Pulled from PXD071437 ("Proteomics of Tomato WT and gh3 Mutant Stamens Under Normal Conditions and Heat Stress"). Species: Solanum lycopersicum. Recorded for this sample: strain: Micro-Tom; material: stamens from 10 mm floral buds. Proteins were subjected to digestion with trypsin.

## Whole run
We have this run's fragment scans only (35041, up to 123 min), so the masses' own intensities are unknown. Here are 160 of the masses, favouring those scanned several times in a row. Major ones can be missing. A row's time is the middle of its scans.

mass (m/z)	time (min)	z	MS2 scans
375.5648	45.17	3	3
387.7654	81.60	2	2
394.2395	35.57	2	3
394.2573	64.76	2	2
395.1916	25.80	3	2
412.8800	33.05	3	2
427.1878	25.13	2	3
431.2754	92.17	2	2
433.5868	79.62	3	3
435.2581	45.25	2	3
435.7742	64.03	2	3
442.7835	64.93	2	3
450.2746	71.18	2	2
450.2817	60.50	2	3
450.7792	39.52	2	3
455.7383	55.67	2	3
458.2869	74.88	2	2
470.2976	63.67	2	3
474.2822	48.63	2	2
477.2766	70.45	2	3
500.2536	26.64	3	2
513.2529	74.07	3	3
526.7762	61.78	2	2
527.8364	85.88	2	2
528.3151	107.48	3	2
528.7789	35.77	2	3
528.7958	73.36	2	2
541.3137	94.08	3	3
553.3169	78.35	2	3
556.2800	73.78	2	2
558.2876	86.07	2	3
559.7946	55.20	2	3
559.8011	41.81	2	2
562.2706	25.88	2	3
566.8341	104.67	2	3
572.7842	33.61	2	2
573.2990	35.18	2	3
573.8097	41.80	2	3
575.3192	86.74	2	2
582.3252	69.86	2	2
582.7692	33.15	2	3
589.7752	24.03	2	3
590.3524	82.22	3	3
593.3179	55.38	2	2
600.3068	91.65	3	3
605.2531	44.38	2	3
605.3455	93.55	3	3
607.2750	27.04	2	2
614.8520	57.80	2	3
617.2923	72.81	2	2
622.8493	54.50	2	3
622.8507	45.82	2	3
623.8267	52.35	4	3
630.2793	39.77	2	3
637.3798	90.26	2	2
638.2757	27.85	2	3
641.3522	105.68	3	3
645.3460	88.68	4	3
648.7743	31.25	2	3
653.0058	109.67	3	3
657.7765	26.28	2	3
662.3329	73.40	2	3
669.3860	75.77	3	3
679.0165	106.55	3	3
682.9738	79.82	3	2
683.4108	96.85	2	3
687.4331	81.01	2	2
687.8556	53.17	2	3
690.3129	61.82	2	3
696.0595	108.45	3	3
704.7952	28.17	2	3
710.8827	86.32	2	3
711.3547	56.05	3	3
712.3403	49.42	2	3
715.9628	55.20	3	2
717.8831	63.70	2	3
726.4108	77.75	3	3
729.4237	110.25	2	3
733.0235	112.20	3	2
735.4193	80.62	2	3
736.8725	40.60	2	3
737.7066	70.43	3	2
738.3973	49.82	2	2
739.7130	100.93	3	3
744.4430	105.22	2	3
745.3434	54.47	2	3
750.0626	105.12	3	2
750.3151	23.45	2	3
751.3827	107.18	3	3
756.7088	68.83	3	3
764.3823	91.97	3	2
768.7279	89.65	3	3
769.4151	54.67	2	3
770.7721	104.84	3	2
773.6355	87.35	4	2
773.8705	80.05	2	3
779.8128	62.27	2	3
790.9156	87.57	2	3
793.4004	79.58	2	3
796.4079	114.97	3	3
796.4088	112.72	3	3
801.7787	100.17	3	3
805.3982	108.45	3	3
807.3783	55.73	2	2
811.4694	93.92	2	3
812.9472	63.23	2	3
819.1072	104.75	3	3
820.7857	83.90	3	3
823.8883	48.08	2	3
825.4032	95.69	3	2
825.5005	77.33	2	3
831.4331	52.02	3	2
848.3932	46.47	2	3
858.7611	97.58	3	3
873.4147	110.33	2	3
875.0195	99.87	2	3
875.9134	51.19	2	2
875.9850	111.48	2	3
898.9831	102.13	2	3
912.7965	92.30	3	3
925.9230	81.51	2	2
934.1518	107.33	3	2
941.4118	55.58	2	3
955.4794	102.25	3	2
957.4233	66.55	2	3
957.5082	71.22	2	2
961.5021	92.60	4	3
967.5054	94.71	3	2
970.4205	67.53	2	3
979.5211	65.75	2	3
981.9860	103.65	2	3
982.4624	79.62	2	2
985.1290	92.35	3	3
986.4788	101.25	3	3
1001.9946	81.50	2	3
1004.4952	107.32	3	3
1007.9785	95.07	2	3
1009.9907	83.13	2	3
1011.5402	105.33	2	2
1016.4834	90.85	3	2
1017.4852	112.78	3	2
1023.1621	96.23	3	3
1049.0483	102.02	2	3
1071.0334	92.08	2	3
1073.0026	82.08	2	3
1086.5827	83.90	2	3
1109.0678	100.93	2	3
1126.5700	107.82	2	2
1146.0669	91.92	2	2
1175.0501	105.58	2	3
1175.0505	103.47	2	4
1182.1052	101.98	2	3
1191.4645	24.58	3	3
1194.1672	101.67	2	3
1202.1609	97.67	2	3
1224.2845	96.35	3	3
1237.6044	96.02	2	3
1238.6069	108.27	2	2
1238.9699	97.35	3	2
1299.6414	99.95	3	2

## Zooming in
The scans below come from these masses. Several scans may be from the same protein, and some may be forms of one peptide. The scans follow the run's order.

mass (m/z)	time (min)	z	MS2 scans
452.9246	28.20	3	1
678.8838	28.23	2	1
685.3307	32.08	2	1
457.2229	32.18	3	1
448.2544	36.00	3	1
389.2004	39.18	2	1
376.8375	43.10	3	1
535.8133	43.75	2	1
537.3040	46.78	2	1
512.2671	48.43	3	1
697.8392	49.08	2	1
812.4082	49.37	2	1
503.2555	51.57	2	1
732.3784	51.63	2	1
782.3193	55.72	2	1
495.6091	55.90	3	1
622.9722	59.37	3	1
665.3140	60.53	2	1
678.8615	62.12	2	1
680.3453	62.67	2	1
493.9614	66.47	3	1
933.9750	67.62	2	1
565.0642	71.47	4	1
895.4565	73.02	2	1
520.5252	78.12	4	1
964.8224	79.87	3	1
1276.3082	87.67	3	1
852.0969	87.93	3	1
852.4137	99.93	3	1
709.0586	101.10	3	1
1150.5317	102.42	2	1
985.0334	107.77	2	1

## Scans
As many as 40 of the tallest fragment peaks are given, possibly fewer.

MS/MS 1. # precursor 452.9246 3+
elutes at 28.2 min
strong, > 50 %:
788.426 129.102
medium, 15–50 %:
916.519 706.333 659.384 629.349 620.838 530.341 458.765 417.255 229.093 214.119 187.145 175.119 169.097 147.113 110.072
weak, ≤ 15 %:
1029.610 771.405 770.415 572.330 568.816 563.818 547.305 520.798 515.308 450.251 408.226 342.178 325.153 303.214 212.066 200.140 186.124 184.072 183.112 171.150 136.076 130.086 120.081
What each peak is: 175.119 y1 | 303.214 y2 | 417.255 y3 | 530.341 y4 | 659.384 y5 | 788.426 y6 | 916.519 y7 | 458.765 y7 2+ | 1029.610 y8 | 515.308 y8 2+ | 572.330 y9 2+ | 629.349 y10 2+ | 214.119 b2 | 770.415 y6-H2O | 771.405 y6-NH3 | 450.251 y7-NH3 2+ | 563.818 y9-NH3 2+ | 620.838 y10-NH3 2+ | 186.124 a2 | 229.093 internal NN | 342.178 internal NNL
Interpretation: VNNLKEEINKR
Est. probability: 0.99

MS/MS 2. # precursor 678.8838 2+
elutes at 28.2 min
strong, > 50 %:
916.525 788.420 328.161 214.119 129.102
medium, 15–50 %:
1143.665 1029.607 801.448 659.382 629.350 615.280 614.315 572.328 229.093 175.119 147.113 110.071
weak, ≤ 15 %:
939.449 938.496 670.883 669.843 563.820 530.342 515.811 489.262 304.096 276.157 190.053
Same neutral mass as scan 1, in a different charge state and at about the same time. Recurring here: that scan's y1, y4, y5, y6, y7, y8, y9 2+ and y10 2+.
What each peak is: 175.119 y1 | 530.342 y4 | 659.382 y5 | 788.420 y6 | 916.525 y7 | 1029.607 y8 | 1143.665 y9 | 572.328 y9 2+ | 629.350 y10 2+ | 214.119 b2 | 328.161 b3 | 563.820 y9-NH3 2+ | 229.093 internal NN
Interpretation: VNNLKEEINKR
Est. probability: 0.99

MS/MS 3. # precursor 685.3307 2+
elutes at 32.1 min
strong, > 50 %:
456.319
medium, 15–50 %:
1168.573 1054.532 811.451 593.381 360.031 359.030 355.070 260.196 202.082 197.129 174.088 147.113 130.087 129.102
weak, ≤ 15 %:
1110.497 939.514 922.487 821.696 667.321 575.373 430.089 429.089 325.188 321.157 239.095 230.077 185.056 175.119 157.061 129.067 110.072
What each peak is: 147.113 y1 | 260.196 y2 | 456.319 y4 | 593.381 y5 | 811.451 y7 | 939.514 y8 | 1054.532 y9 | 1168.573 y10 | 202.082 b2 | 129.102 y1-H2O | 130.087 y1-NH3 | 922.487 y8-NH3 | 185.056 b2-NH3 | 174.088 a2 | 197.129 internal PV | 230.077 internal ND | 110.072 immonium H
Interpretation: NSNDQSMHPVLK
Est. probability: 0.99

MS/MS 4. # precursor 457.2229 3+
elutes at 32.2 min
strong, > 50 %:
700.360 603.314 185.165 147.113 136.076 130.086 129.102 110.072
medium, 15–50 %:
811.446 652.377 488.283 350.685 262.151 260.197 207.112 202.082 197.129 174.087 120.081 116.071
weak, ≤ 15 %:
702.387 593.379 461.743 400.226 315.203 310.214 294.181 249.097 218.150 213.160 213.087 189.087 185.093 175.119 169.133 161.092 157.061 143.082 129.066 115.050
The same neutral mass as scan 3, at another charge and at about the same time. Recurring here: scan 3's b2, y1, y2, y5 and y7.
What each peak is: 147.113 y1 | 260.197 y2 | 593.379 y5 | 811.446 y7 | 202.082 b2 | 129.102 y1-H2O | 130.086 y1-NH3 | 461.743 y8-NH3 2+ | 174.087 a2 | 110.072 immonium H
Interpretation: NSNDQSMHPVLK
Est. probability: 0.90
Probable co-eluting peptide: IVPDGVNAK (2+), giving 213.160 b2 | 218.150 y2 | 310.214 b3 | 488.283 y5 | 603.314 y6 | 700.360 y7

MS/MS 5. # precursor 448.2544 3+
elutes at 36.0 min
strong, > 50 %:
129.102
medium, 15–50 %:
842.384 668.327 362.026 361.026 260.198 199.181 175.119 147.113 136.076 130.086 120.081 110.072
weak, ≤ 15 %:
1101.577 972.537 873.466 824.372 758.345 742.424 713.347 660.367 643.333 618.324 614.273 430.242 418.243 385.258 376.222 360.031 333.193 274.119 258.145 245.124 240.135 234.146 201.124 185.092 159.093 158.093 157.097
What each peak is: 147.113 y1 | 260.198 y2 | 742.424 y6 | 873.466 y7 | 972.537 y8 | 1101.577 y9 | 129.102 y1-H2O | 130.086 y1-NH3
Interpretation: LKEVMNRPDLK
Est. probability: 0.99

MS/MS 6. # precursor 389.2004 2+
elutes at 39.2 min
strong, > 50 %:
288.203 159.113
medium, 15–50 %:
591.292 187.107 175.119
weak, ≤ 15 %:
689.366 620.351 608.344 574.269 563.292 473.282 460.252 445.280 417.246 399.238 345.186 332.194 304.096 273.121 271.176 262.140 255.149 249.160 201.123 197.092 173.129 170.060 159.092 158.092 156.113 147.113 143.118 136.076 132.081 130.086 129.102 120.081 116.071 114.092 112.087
What each peak is: 175.119 y1 | 288.203 y2 | 460.252 y4 | 591.292 y5 | 187.107 b2 | 158.092 y1-NH3 | 271.176 y2-NH3 | 574.269 y5-NH3 | 159.113 a2 | 304.096 internal MGD | 112.087 immonium R-NH3
Interpretation: SVMGDIR
Est. probability: 0.98

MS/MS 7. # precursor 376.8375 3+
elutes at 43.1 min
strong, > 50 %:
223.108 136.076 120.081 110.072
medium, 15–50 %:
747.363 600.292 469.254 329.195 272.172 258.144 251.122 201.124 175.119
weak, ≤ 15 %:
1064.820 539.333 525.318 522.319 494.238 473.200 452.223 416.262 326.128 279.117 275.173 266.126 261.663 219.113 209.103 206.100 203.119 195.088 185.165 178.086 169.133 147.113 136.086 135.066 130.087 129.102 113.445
What each peak is: 147.113 y1 | 275.173 y2 | 469.254 y4 | 600.292 y5 | 747.363 y6 | 129.102 y1-H2O | 130.087 y1-NH3 | 258.144 y2-NH3 | 452.223 y4-NH3 | 223.108 a2 | 195.088 internal GH | 251.122 internal MF-CO | 266.126 internal HQ | 279.117 internal MF | 326.128 internal MGH | 473.200 internal FMGH | 110.072 immonium H | 120.081 immonium F | 136.076 immonium Y
Interpretation: SYMFMGHQK
Est. probability: 0.99

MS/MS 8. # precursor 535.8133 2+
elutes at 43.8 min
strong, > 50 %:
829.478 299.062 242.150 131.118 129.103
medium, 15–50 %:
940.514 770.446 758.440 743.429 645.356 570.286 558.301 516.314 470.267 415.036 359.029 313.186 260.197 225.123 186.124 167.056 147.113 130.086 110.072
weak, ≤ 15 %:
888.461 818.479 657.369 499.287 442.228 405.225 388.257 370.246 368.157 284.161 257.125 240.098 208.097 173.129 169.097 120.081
What each peak is: 147.113 y1 | 260.197 y2 | 388.257 y3 | 516.314 y4 | 645.356 y5 | 758.440 y6 | 829.478 y7 | 242.150 b2 | 313.186 b3 | 129.103 y1-H2O | 130.086 y1-NH3 | 370.246 y3-H2O | 499.287 y4-NH3 | 940.514 y8-NH3 | 470.267 y8-H2O 2+ | 225.123 b2-NH3 | 257.125 internal QQ | 442.228 internal QALE
Interpretation: IQALEQQIK
Est. probability: 0.99

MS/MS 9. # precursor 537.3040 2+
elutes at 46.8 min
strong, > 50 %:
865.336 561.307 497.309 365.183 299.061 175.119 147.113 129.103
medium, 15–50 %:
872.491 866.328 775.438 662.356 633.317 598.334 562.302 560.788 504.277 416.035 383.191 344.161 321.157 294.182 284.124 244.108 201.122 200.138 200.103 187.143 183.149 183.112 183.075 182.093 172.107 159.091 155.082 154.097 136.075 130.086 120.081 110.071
What each peak is: 147.113 y1 | 365.183 y3 | 561.307 y5 | 775.438 y7 | 200.103 b2 | 129.103 y1-H2O | 130.086 y1-NH3 | 200.138 y2-H2O | 201.122 y2-NH3 | 497.309 y5-CH4SO | 182.093 b2-H2O | 183.075 b2-NH3 | 383.191 b4-NH3 | 172.107 a2
Interpretation: QAVTIPVM[Oxidation]AK
Est. probability: 0.99

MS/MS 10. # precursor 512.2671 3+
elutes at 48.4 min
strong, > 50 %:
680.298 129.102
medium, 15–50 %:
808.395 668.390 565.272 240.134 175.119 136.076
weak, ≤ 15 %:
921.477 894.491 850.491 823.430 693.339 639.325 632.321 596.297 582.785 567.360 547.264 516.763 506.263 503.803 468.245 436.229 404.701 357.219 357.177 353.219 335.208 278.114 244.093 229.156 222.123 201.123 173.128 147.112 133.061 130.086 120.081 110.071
What each peak is: 175.119 y1 | 436.229 y3 | 565.272 y4 | 680.298 y5 | 808.395 y6 | 404.701 y6 2+ | 921.477 y7 | 582.785 y9 2+ | 639.325 y10 2+ | 547.264 y4-H2O | 516.763 y8-NH3 2+ | 240.134 b2-H2O | 353.219 b3-H2O | 468.245 b4-H2O | 596.297 b5-H2O | 506.263 precursor-H2O 3+ | 244.093 internal DQ | 357.177 internal LDQ | 120.081 immonium F
Interpretation: EKLDQLKDEFNR
Est. probability: 0.99

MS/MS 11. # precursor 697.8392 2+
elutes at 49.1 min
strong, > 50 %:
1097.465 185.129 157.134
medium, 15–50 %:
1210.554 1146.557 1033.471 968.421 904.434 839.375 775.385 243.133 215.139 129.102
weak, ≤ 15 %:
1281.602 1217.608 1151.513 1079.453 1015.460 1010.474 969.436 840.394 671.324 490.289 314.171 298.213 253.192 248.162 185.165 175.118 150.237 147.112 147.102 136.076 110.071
What each peak is: 147.112 y1 | 248.162 y2 | 490.289 y4 | 839.375 y7 | 968.421 y8 | 1097.465 y9 | 1210.554 y10 | 1281.602 y11 | 185.129 b2 | 298.213 b3 | 129.102 y1-H2O | 775.385 y7-CH4SO | 1033.471 y9-CH4SO | 1079.453 y9-H2O | 1146.557 y10-CH4SO | 157.134 a2 | 215.139 internal LT | 243.133 internal IE | 314.171 internal AIE
Interpretation: IAIEESM[Oxidation]DELTK
Est. probability: 0.99

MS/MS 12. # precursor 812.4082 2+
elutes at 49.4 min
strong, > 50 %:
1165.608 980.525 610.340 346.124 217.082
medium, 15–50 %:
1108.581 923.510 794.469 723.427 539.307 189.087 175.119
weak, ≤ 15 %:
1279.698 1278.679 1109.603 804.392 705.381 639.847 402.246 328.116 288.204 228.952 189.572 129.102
What each peak is: 175.119 y1 | 288.204 y2 | 402.246 y3 | 539.307 y4 | 610.340 y5 | 723.427 y6 | 794.469 y7 | 923.510 y8 | 980.525 y9 | 1108.581 y10 | 1165.608 y11 | 1278.679 y12 | 639.847 y12 2+ | 217.082 b2 | 346.124 b3 | 328.116 b3-H2O | 189.087 a2
Interpretation: SEELGQGEAIAHNLR
Est. probability: 0.99

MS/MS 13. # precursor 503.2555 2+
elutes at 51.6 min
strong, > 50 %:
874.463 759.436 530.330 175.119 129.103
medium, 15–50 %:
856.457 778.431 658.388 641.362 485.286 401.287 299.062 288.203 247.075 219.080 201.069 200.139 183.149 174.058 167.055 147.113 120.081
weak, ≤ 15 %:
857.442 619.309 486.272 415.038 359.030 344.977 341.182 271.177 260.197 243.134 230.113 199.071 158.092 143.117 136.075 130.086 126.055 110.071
What each peak is: 175.119 y1 | 288.203 y2 | 401.287 y3 | 530.330 y4 | 658.388 y5 | 759.436 y6 | 874.463 y7 | 247.075 b2 | 158.092 y1-NH3 | 271.177 y2-NH3 | 641.362 y5-NH3 | 856.457 y7-H2O | 857.442 y7-NH3 | 219.080 a2 | 230.113 internal TQ | 243.134 internal EL
Interpretation: MDTQELLR
Est. probability: 0.99

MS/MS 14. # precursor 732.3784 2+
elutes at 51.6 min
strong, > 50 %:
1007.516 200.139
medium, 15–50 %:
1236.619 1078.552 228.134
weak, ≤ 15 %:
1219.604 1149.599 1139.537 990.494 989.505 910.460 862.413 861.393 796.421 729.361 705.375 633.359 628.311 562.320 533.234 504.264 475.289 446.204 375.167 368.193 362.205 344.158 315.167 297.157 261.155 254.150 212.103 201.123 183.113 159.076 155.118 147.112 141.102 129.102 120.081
What each peak is: 147.112 y1 | 261.155 y2 | 362.205 y3 | 475.289 y4 | 562.320 y5 | 633.359 y6 | 796.421 y7 | 910.460 y8 | 1007.516 y9 | 504.264 y9 2+ | 1078.552 y10 | 1149.599 y11 | 1236.619 y12 | 228.134 b2 | 315.167 b3 | 129.102 y1-H2O | 989.505 y9-H2O | 990.494 y9-NH3 | 1219.604 y12-NH3 | 297.157 b3-H2O | 368.193 b4-H2O | 200.139 a2 | 159.076 internal SA | 183.113 internal IS-H2O | 201.123 internal IS | 212.103 internal PN | 375.167 internal PNY | 446.204 internal APNY | 533.234 internal PNYAS
Interpretation: NISAAPNYASLTNK
Est. probability: 0.99

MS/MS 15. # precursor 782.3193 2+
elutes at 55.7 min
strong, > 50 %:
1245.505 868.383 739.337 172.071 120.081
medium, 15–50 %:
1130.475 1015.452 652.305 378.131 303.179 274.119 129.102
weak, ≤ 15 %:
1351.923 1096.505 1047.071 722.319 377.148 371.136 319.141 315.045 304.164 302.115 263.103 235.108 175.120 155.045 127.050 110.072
What each peak is: 175.120 y1 | 303.179 y2 | 652.305 y5 | 739.337 y6 | 868.383 y7 | 1015.452 y8 | 1130.475 y9 | 1245.505 y10 | 172.071 b2 | 319.141 b3 | 722.319 y6-NH3 | 155.045 b2-NH3 | 302.115 b3-NH3 | 235.108 internal FD-CO | 263.103 internal FD | 377.148 internal NFD | 378.131 internal FDD | 120.081 immonium F
Interpretation: GNFDDFESGYEQR
Est. probability: 0.99

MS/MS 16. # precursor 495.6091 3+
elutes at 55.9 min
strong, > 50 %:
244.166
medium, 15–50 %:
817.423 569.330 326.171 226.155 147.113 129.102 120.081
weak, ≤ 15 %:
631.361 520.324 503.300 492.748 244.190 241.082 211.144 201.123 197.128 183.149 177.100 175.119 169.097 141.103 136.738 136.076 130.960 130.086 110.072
What each peak is: 147.113 y1 | 244.166 y2 | 569.330 y5 | 503.300 b5 | 631.361 b6 | 817.423 b8 | 129.102 y1-H2O | 130.086 y1-NH3 | 226.155 y2-H2O | 141.103 b3-H2O 2+ | 183.149 internal PI-CO | 197.128 internal VP | 211.144 internal PI | 326.171 internal PID | 120.081 immonium F
Interpretation: KLGGFQEGVPIDPK
Est. probability: 0.90

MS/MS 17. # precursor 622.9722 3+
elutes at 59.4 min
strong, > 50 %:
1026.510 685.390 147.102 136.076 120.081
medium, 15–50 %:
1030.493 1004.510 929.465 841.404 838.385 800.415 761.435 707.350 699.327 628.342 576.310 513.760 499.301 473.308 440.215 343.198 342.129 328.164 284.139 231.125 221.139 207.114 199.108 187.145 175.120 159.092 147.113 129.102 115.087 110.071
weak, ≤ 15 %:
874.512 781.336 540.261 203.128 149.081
What each peak is: 147.113 y1 | 473.308 y4 | 685.390 y6 | 343.198 y6 2+ | 800.415 y7 | 929.465 y8 | 1026.510 y9 | 513.760 y9 2+ | 328.164 b5 2+ | 841.404 b6 | 129.102 y1-H2O | 540.261 b4-H2O | 284.139 internal PW | 342.129 internal PED | 440.215 internal PDLN | 110.071 immonium H | 136.076 immonium Y | 159.092 immonium W
Interpretation: KHEYPWPEDPDLNVK
Est. probability: 0.99

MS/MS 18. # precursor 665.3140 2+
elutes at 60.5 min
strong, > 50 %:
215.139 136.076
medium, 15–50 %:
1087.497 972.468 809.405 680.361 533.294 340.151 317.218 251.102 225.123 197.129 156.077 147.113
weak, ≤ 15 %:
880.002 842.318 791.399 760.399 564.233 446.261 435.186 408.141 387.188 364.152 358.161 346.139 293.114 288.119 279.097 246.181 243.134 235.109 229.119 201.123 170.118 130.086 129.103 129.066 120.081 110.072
What each peak is: 147.113 y1 | 246.181 y2 | 317.218 y3 | 446.261 y4 | 533.294 y5 | 680.361 y6 | 809.405 y7 | 972.468 y8 | 1087.497 y9 | 243.134 b2 | 358.161 b3 | 129.103 y1-H2O | 130.086 y1-NH3 | 791.399 y7-H2O | 225.123 b2-H2O | 340.151 b3-H2O | 215.139 a2 | 201.123 internal ID-CO | 229.119 internal ID | 235.109 internal FS | 251.102 internal DY-CO | 279.097 internal DY | 288.119 internal SEA | 293.114 internal YE | 346.139 internal EFS-H2O | 364.152 internal EFS | 387.188 internal SEAV | 408.141 internal DYE | 435.186 internal FSEA | 120.081 immonium F | 136.076 immonium Y
Interpretation: EIDYEFSEAVK
Est. probability: 0.99

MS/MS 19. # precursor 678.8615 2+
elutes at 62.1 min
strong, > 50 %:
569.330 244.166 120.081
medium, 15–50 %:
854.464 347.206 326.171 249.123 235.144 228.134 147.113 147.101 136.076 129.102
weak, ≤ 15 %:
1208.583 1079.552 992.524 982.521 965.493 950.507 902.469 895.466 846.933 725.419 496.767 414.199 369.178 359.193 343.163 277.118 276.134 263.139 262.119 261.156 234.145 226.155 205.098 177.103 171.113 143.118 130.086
Compared with scan 16, the neutral mass is about 128.10 Da lighter. The peaks in common include scan 16's y1, y2 and y5.
What each peak is: 147.113 y1 | 244.166 y2 | 359.193 y3 | 569.330 y5 | 725.419 y7 | 854.464 y8 | 982.521 y9 | 171.113 b2 | 228.134 b3 | 129.102 y1-H2O | 130.086 y1-NH3 | 226.155 y2-H2O | 965.493 y9-NH3 | 143.118 a2 | 177.103 internal GF-CO | 205.098 internal GF | 262.119 internal GGF | 276.134 internal FQ | 326.171 internal PID | 414.199 internal QEGV | 120.081 immonium F
Interpretation: LGGFQEGVPIDPK
Est. probability: 0.99

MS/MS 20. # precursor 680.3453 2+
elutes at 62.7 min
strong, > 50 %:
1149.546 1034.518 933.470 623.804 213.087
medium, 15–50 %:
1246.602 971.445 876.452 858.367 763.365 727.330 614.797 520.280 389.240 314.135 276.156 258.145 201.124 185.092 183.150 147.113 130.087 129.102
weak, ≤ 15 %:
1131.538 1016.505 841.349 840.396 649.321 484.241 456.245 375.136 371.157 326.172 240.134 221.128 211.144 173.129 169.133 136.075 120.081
What each peak is: 147.113 y1 | 276.156 y2 | 389.240 y3 | 520.280 y4 | 649.321 y5 | 763.365 y6 | 876.452 y7 | 933.470 y8 | 1034.518 y9 | 1149.546 y10 | 1246.602 y11 | 623.804 y11 2+ | 211.144 b2 | 326.172 b3 | 484.241 b5 | 971.445 b9 | 129.102 y1-H2O | 130.087 y1-NH3 | 258.145 y2-H2O | 1016.505 y9-H2O | 1131.538 y10-H2O | 614.797 y11-H2O 2+ | 183.150 a2 | 456.245 a5 | 185.092 internal PD-CO | 213.087 internal PD | 314.135 internal PDT | 371.157 internal PDTG | 375.136 internal NEM
Interpretation: IPDTGLNEMIEK
Est. probability: 0.99

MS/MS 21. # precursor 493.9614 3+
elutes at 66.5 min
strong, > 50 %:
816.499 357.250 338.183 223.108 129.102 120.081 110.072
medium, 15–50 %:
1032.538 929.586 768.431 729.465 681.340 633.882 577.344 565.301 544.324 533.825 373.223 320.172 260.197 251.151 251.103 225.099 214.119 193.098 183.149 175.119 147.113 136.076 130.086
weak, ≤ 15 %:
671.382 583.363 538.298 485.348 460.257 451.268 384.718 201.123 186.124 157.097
What each peak is: 147.113 y1 | 260.197 y2 | 357.250 y3 | 485.348 y4 | 729.465 y6 | 816.499 y7 | 929.586 y8 | 533.825 y9 2+ | 577.344 y10 2+ | 633.882 y11 2+ | 214.119 b3 | 129.102 y1-H2O | 130.086 y1-NH3 | 186.124 a3 | 157.097 internal GV | 201.123 internal LS | 225.099 internal SH | 251.151 internal HL | 320.172 internal LSH-H2O | 338.183 internal LSH | 373.223 internal PFK | 451.268 internal LSHL | 460.257 internal SPFK | 583.363 internal PFKPL | 110.072 immonium H | 120.081 immonium F
Interpretation: GGVLSHLSPFKPLK
Est. probability: 0.99

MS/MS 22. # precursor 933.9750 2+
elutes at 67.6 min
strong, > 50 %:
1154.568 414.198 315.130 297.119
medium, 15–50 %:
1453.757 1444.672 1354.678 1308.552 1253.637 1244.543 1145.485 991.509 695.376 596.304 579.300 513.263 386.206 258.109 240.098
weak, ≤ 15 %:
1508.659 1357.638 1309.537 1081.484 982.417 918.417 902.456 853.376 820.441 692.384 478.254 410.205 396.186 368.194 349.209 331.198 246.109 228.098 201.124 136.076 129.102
What each peak is: 349.209 y3 | 478.254 y4 | 579.300 y5 | 692.384 y6 | 820.441 y8 | 991.509 y10 | 1154.568 y11 | 1253.637 y12 | 1354.678 y13 | 1453.757 y14 | 258.109 b3 | 315.130 b4 | 414.198 b5 | 513.263 b6 | 129.102 y1-H2O | 331.198 y3-H2O | 240.098 b3-H2O | 297.119 b4-H2O | 396.186 b5-H2O | 596.304 b7-H2O | 695.376 b8-H2O | 386.206 a5 | 201.124 internal VT | 136.076 immonium Y
Interpretation: [Acetyl]-AGSGVVTVYGNGALTETTK
Est. probability: 0.99
Probable co-eluting peptide: STGISLYYEM[Oxidation]TDDSLR (2+), giving 246.109 b3 | 853.376 y7 | 982.417 y8 | 1145.485 y9 | 1508.659 y12

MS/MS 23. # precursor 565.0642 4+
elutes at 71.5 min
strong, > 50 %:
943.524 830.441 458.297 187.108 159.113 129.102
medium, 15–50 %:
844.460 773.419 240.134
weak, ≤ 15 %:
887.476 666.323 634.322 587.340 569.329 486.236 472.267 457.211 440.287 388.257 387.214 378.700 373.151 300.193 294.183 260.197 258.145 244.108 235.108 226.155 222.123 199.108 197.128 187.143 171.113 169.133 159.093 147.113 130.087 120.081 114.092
What each peak is: 147.113 y1 | 388.257 y3 | 634.322 y5 | 844.460 y7 | 887.476 y15 2+ | 258.145 b2 | 129.102 y1-H2O | 130.087 y1-NH3 | 830.441 y14-NH3 2+ | 240.134 b2-H2O | 457.211 internal PLMD | 120.081 immonium F
Interpretation: EKPKPVTLDFEKPLMDLQK as its M+1 isotope
Est. probability: 0.90

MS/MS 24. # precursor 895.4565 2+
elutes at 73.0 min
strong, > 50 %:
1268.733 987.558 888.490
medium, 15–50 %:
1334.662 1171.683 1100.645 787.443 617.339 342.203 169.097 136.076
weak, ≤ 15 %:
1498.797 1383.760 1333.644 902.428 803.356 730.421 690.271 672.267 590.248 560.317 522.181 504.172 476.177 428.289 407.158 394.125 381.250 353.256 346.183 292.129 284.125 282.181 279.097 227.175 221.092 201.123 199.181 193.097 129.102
What each peak is: 346.183 y3 | 560.317 y5 | 617.339 y6 | 730.421 y7 | 787.443 y8 | 888.490 y9 | 987.558 y10 | 1100.645 y11 | 1171.683 y12 | 1268.733 y13 | 1383.760 y14 | 1498.797 y15 | 292.129 b3 | 407.158 b4 | 522.181 b5 | 690.271 b7 | 803.356 b8 | 902.428 b9 | 504.172 b5-H2O | 672.267 b7-H2O | 169.097 internal PA | 193.097 internal GY-CO | 201.123 internal VT | 221.092 internal GY | 279.097 internal YD | 282.181 internal PAI | 284.125 internal DPA | 381.250 internal PAIV | 394.125 internal YDD | 136.076 immonium Y
Interpretation: AGYDDPAIVTGLGTINGR
Est. probability: 0.99

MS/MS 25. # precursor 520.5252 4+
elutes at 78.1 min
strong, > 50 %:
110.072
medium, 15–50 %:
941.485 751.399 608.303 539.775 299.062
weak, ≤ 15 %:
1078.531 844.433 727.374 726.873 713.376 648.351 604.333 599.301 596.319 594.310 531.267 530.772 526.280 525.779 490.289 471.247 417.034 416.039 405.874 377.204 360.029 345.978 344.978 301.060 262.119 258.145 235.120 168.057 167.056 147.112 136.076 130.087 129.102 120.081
What each peak is: 147.112 y1 | 377.204 y3 | 490.289 y4 | 604.333 y5 | 751.399 y6 | 235.120 b2 | 1078.531 b9 | 539.775 b9 2+ | 608.303 b10 2+ | 405.874 b10 3+ | 129.102 y1-H2O | 130.087 y1-NH3 | 258.145 y2-H2O | 530.772 b9-H2O 2+ | 531.267 b9-NH3 2+ | 599.301 b10-H2O 2+ | 262.119 internal FN | 713.376 internal PNRPTF | 110.072 immonium H | 120.081 immonium F
Interpretation: HPNRPTFLDHIFNITEK
Est. probability: 0.99

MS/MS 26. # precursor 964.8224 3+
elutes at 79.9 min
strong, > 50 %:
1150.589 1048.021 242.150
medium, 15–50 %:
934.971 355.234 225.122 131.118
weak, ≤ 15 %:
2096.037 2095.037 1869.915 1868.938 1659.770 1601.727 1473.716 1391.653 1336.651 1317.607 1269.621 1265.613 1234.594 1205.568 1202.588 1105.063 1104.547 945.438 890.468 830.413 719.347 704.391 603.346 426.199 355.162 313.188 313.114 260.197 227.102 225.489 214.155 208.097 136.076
What each peak is: 260.197 y2 | 603.346 y5 | 704.391 y6 | 890.468 y7 | 1150.589 y9 | 1265.613 y10 | 1336.651 y11 | 1473.716 y12 | 1868.938 y17 | 934.971 y17 2+ | 2095.037 y19 | 1048.021 y19 2+ | 1104.547 y20 2+ | 1269.621 y24 2+ | 242.150 b2 | 355.234 b3 | 225.122 b2-NH3 | 214.155 a2 | 227.102 internal PE | 313.188 internal QIA | 136.076 immonium Y | 2096.037 y19 isotope
Interpretation: LQIADGSIPEPLGGAHADPYWTSQQIK
Est. probability: 0.99

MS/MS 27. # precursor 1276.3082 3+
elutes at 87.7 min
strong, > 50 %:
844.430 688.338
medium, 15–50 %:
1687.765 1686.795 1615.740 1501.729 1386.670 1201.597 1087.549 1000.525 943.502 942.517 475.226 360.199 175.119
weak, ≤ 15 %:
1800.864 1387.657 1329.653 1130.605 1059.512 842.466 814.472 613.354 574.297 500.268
What each peak is: 175.119 y1 | 360.199 y3 | 475.226 y4 | 574.297 y5 | 688.338 y6 | 844.430 y8 | 943.502 y9 | 1000.525 y10 | 1087.549 y11 | 1201.597 y12 | 1329.653 y14 | 1386.670 y15 | 1615.740 y17 | 1686.795 y18 | 500.268 b4 | 613.354 b5 | 942.517 b8
Interpretation: LKEEIVETIESLQGSNGSLLADNGGANSGVGVNVDANR
Est. probability: 0.90

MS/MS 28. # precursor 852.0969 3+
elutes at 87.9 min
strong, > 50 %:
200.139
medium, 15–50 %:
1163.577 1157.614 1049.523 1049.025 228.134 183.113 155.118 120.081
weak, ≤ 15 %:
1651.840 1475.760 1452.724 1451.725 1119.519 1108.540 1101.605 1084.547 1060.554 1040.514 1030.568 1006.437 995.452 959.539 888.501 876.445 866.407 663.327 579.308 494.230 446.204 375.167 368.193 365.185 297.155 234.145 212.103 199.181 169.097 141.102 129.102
What each peak is: 234.145 y2 | 365.185 y3 | 494.230 y4 | 368.193 y6 2+ | 866.407 y7 | 995.452 y8 | 1108.540 y9 | 1451.725 y12 | 1651.840 y14 | 1049.025 y18 2+ | 1084.547 y19 2+ | 1163.577 y21 2+ | 228.134 b2 | 129.102 y1-H2O | 1040.514 y18-NH3 2+ | 297.155 b3-H2O | 200.139 a2 | 141.102 internal AP-CO | 169.097 internal AP | 212.103 internal PN | 375.167 internal PNY | 446.204 internal APNY | 1049.523 y18 2+ isotope | 1452.724 y12 isotope
Interpretation: NISAAPNYASLTNKLEMLQEMSK as its M+1 isotope
Est. probability: 0.99

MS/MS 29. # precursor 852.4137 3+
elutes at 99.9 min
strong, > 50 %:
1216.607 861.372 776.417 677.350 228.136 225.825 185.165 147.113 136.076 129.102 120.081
What each peak is: 147.113 y1 | 677.350 y6 | 776.417 y7 | 228.136 b2 | 861.372 b7 | 129.102 y1-H2O | 1216.607 y11-CH4SO | 120.081 immonium F
Interpretation: INEFNNEITTVM[Oxidation]EDLVNSTDLK
Est. probability: 0.60

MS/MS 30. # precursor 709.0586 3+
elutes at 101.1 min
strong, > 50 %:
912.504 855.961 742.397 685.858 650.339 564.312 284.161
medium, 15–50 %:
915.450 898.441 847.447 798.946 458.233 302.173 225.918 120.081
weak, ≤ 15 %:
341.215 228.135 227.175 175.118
What each peak is: 175.118 y1 | 915.450 y8 | 458.233 y8 2+ | 564.312 y10 2+ | 650.339 y12 2+ | 685.858 y13 2+ | 742.397 y14 2+ | 798.946 y15 2+ | 855.961 y16 2+ | 912.504 y17 2+ | 302.173 b3 | 898.441 y8-NH3 | 847.447 y16-NH3 2+ | 284.161 b3-H2O | 227.175 internal LL | 228.135 internal LN
Interpretation: STLLNLLAGDLVPTEGEARR
Est. probability: 0.90

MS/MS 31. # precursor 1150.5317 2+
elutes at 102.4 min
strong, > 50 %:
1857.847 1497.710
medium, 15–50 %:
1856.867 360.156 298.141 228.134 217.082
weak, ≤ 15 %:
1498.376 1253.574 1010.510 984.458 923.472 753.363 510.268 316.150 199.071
What each peak is: 510.268 y4 | 753.363 y6 | 923.472 y8 | 1010.510 y9 | 1253.574 y11 | 1497.710 y13 | 1856.867 y16 | 217.082 b2 | 316.150 b3 | 984.458 y17-NH3 2+ | 199.071 b2-H2O | 298.141 b3-H2O | 228.134 internal VQ | 360.156 internal PFD
Interpretation: DTVQPFDPFNESGLGWTFSR
Est. probability: 0.90

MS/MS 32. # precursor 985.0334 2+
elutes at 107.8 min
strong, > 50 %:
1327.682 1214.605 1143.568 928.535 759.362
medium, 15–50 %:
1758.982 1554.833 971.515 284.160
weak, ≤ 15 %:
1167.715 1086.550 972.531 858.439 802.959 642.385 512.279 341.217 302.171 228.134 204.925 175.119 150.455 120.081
Against scan 30, the neutral mass is about 156.10 Da lighter. Recurring here: that scan's b3 and y1. Shifted by that mass: scan 30's y8 to 759.362 (y7 here).
What each peak is: 175.119 y1 | 759.362 y7 | 858.439 y8 | 971.515 y9 | 1086.550 y10 | 1143.568 y11 | 1214.605 y12 | 1327.682 y13 | 1554.833 y15 | 302.171 b3 | 642.385 b6 | 284.160 b3-H2O | 512.279 b5-NH3 | 228.134 internal LN | 341.217 internal LLN
Interpretation: STLLNLLAGDLVPTEGEAR
Est. probability: 0.99

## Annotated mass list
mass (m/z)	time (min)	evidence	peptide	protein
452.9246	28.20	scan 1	VNNLKEEINKR	acetyl-CoA carboxytransferase (A0A3Q7HZ02)
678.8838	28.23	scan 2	VNNLKEEINKR	acetyl-CoA carboxytransferase (A0A3Q7HZ02)
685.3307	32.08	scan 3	NSNDQSMHPVLK	acetyl-CoA carboxytransferase (A0A3Q7HZ02)
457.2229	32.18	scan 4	NSNDQSMHPVLK	acetyl-CoA carboxytransferase (A0A3Q7HZ02)
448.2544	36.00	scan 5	LKEVMNRPDLK	acetyl-CoA carboxytransferase (A0A3Q7HZ02)
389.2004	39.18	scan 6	SVMGDIR	pyridoxal 5'-phosphate synthase (glutamine hydrolyzing) (A0A3Q7HXK5)
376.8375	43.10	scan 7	SYMFMGHQK	acetyl-CoA carboxytransferase (A0A3Q7HZ02)
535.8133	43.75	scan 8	IQALEQQIK	acetyl-CoA carboxytransferase (A0A3Q7HZ02)
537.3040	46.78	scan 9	QAVTIPVM[Oxidation]AK	pyridoxal 5'-phosphate synthase (glutamine hydrolyzing) (A0A3Q7HXK5)
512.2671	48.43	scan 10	EKLDQLKDEFNR	acetyl-CoA carboxytransferase (A0A3Q7HZ02)
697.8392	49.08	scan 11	IAIEESM[Oxidation]DELTK	acetyl-CoA carboxytransferase (A0A3Q7HZ02)
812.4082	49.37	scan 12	SEELGQGEAIAHNLR	acetyl-CoA carboxytransferase (A0A3Q7HZ02)
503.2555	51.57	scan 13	MDTQELLR	acetyl-CoA carboxytransferase (A0A3Q7HZ02)
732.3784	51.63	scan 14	NISAAPNYASLTNK	acetyl-CoA carboxytransferase (A0A3Q7HZ02)
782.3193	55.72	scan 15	GNFDDFESGYEQR	ABC transporter domain-containing protein (A0A3Q7I185)
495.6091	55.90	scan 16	KLGGFQEGVPIDPK	acetyl-CoA carboxytransferase (A0A3Q7HZ02)
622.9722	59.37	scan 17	KHEYPWPEDPDLNVK	acetyl-CoA carboxytransferase (A0A3Q7HZ02)
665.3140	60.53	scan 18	EIDYEFSEAVK	acetyl-CoA carboxytransferase (A0A3Q7HZ02)
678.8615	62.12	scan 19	LGGFQEGVPIDPK	acetyl-CoA carboxytransferase (A0A3Q7HZ02)
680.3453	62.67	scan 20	IPDTGLNEMIEK	acetyl-CoA carboxytransferase (A0A3Q7HZ02)
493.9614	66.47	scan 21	GGVLSHLSPFKPLK	acetyl-CoA carboxytransferase (A0A3Q7HZ02)
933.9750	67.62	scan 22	[Acetyl]-AGSGVVTVYGNGALTETTK	pyridoxal 5'-phosphate synthase (glutamine hydrolyzing) (A0A3Q7HXK5)
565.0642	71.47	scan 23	EKPKPVTLDFEKPLMDLQK as its M+1 isotope	acetyl-CoA carboxytransferase (A0A3Q7HZ02)
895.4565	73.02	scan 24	AGYDDPAIVTGLGTINGR	acetyl-CoA carboxytransferase (A0A3Q7HZ02)
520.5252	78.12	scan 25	HPNRPTFLDHIFNITEK	acetyl-CoA carboxytransferase (A0A3Q7HZ02)
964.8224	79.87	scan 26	LQIADGSIPEPLGGAHADPYWTSQQIK	acetyl-CoA carboxytransferase (A0A3Q7HZ02)
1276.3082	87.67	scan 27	LKEEIVETIESLQGSNGSLLADNGGANSGVGVNVDANR	acetyl-CoA carboxytransferase (A0A3Q7HZ02)
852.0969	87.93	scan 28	NISAAPNYASLTNKLEMLQEMSK as its M+1 isotope	acetyl-CoA carboxytransferase (A0A3Q7HZ02)
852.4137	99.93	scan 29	INEFNNEITTVM[Oxidation]EDLVNSTDLK (uncertain)	acetyl-CoA carboxytransferase (A0A3Q7HZ02), if the peptide is right
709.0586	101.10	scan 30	STLLNLLAGDLVPTEGEARR	ABC transporter domain-containing protein (A0A3Q7I185)
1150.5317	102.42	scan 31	DTVQPFDPFNESGLGWTFSR	starch synthase (A0A3Q7FB15)
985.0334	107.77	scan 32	STLLNLLAGDLVPTEGEAR	ABC transporter domain-containing protein (A0A3Q7I185)

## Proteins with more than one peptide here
- Scans 1, 2, 3, 4, 5, 7, 8, 10, 11, 12, 13, 14, 16, 17, 18, 19, 20, 21, 23, 24, 25, 26, 27 and 28: 22 peptides of acetyl-CoA carboxytransferase (LOC101256513, A0A3Q7HZ02). These scans cover residues 63-110, 159-175, 184-210, 262-276, 351-397, 405-418, 461-472, 476-486, 506-552, 563-584, 694-702 and 721-758 of its 761 residues. Scan 29 may belong here too.
- Scans 6, 9 and 22: 3 peptides of pyridoxal 5'-phosphate synthase (glutamine hydrolyzing) (LOC101257782, A0A3Q7HXK5). These scans cover residues 2-20, 89-98 and 183-189 of its 309 residues.
- Scans 15, 30 and 32: 3 peptides of ABC transporter domain-containing protein (A0A3Q7I185). These scans cover residues 407-419 and 543-562 of its 729 residues.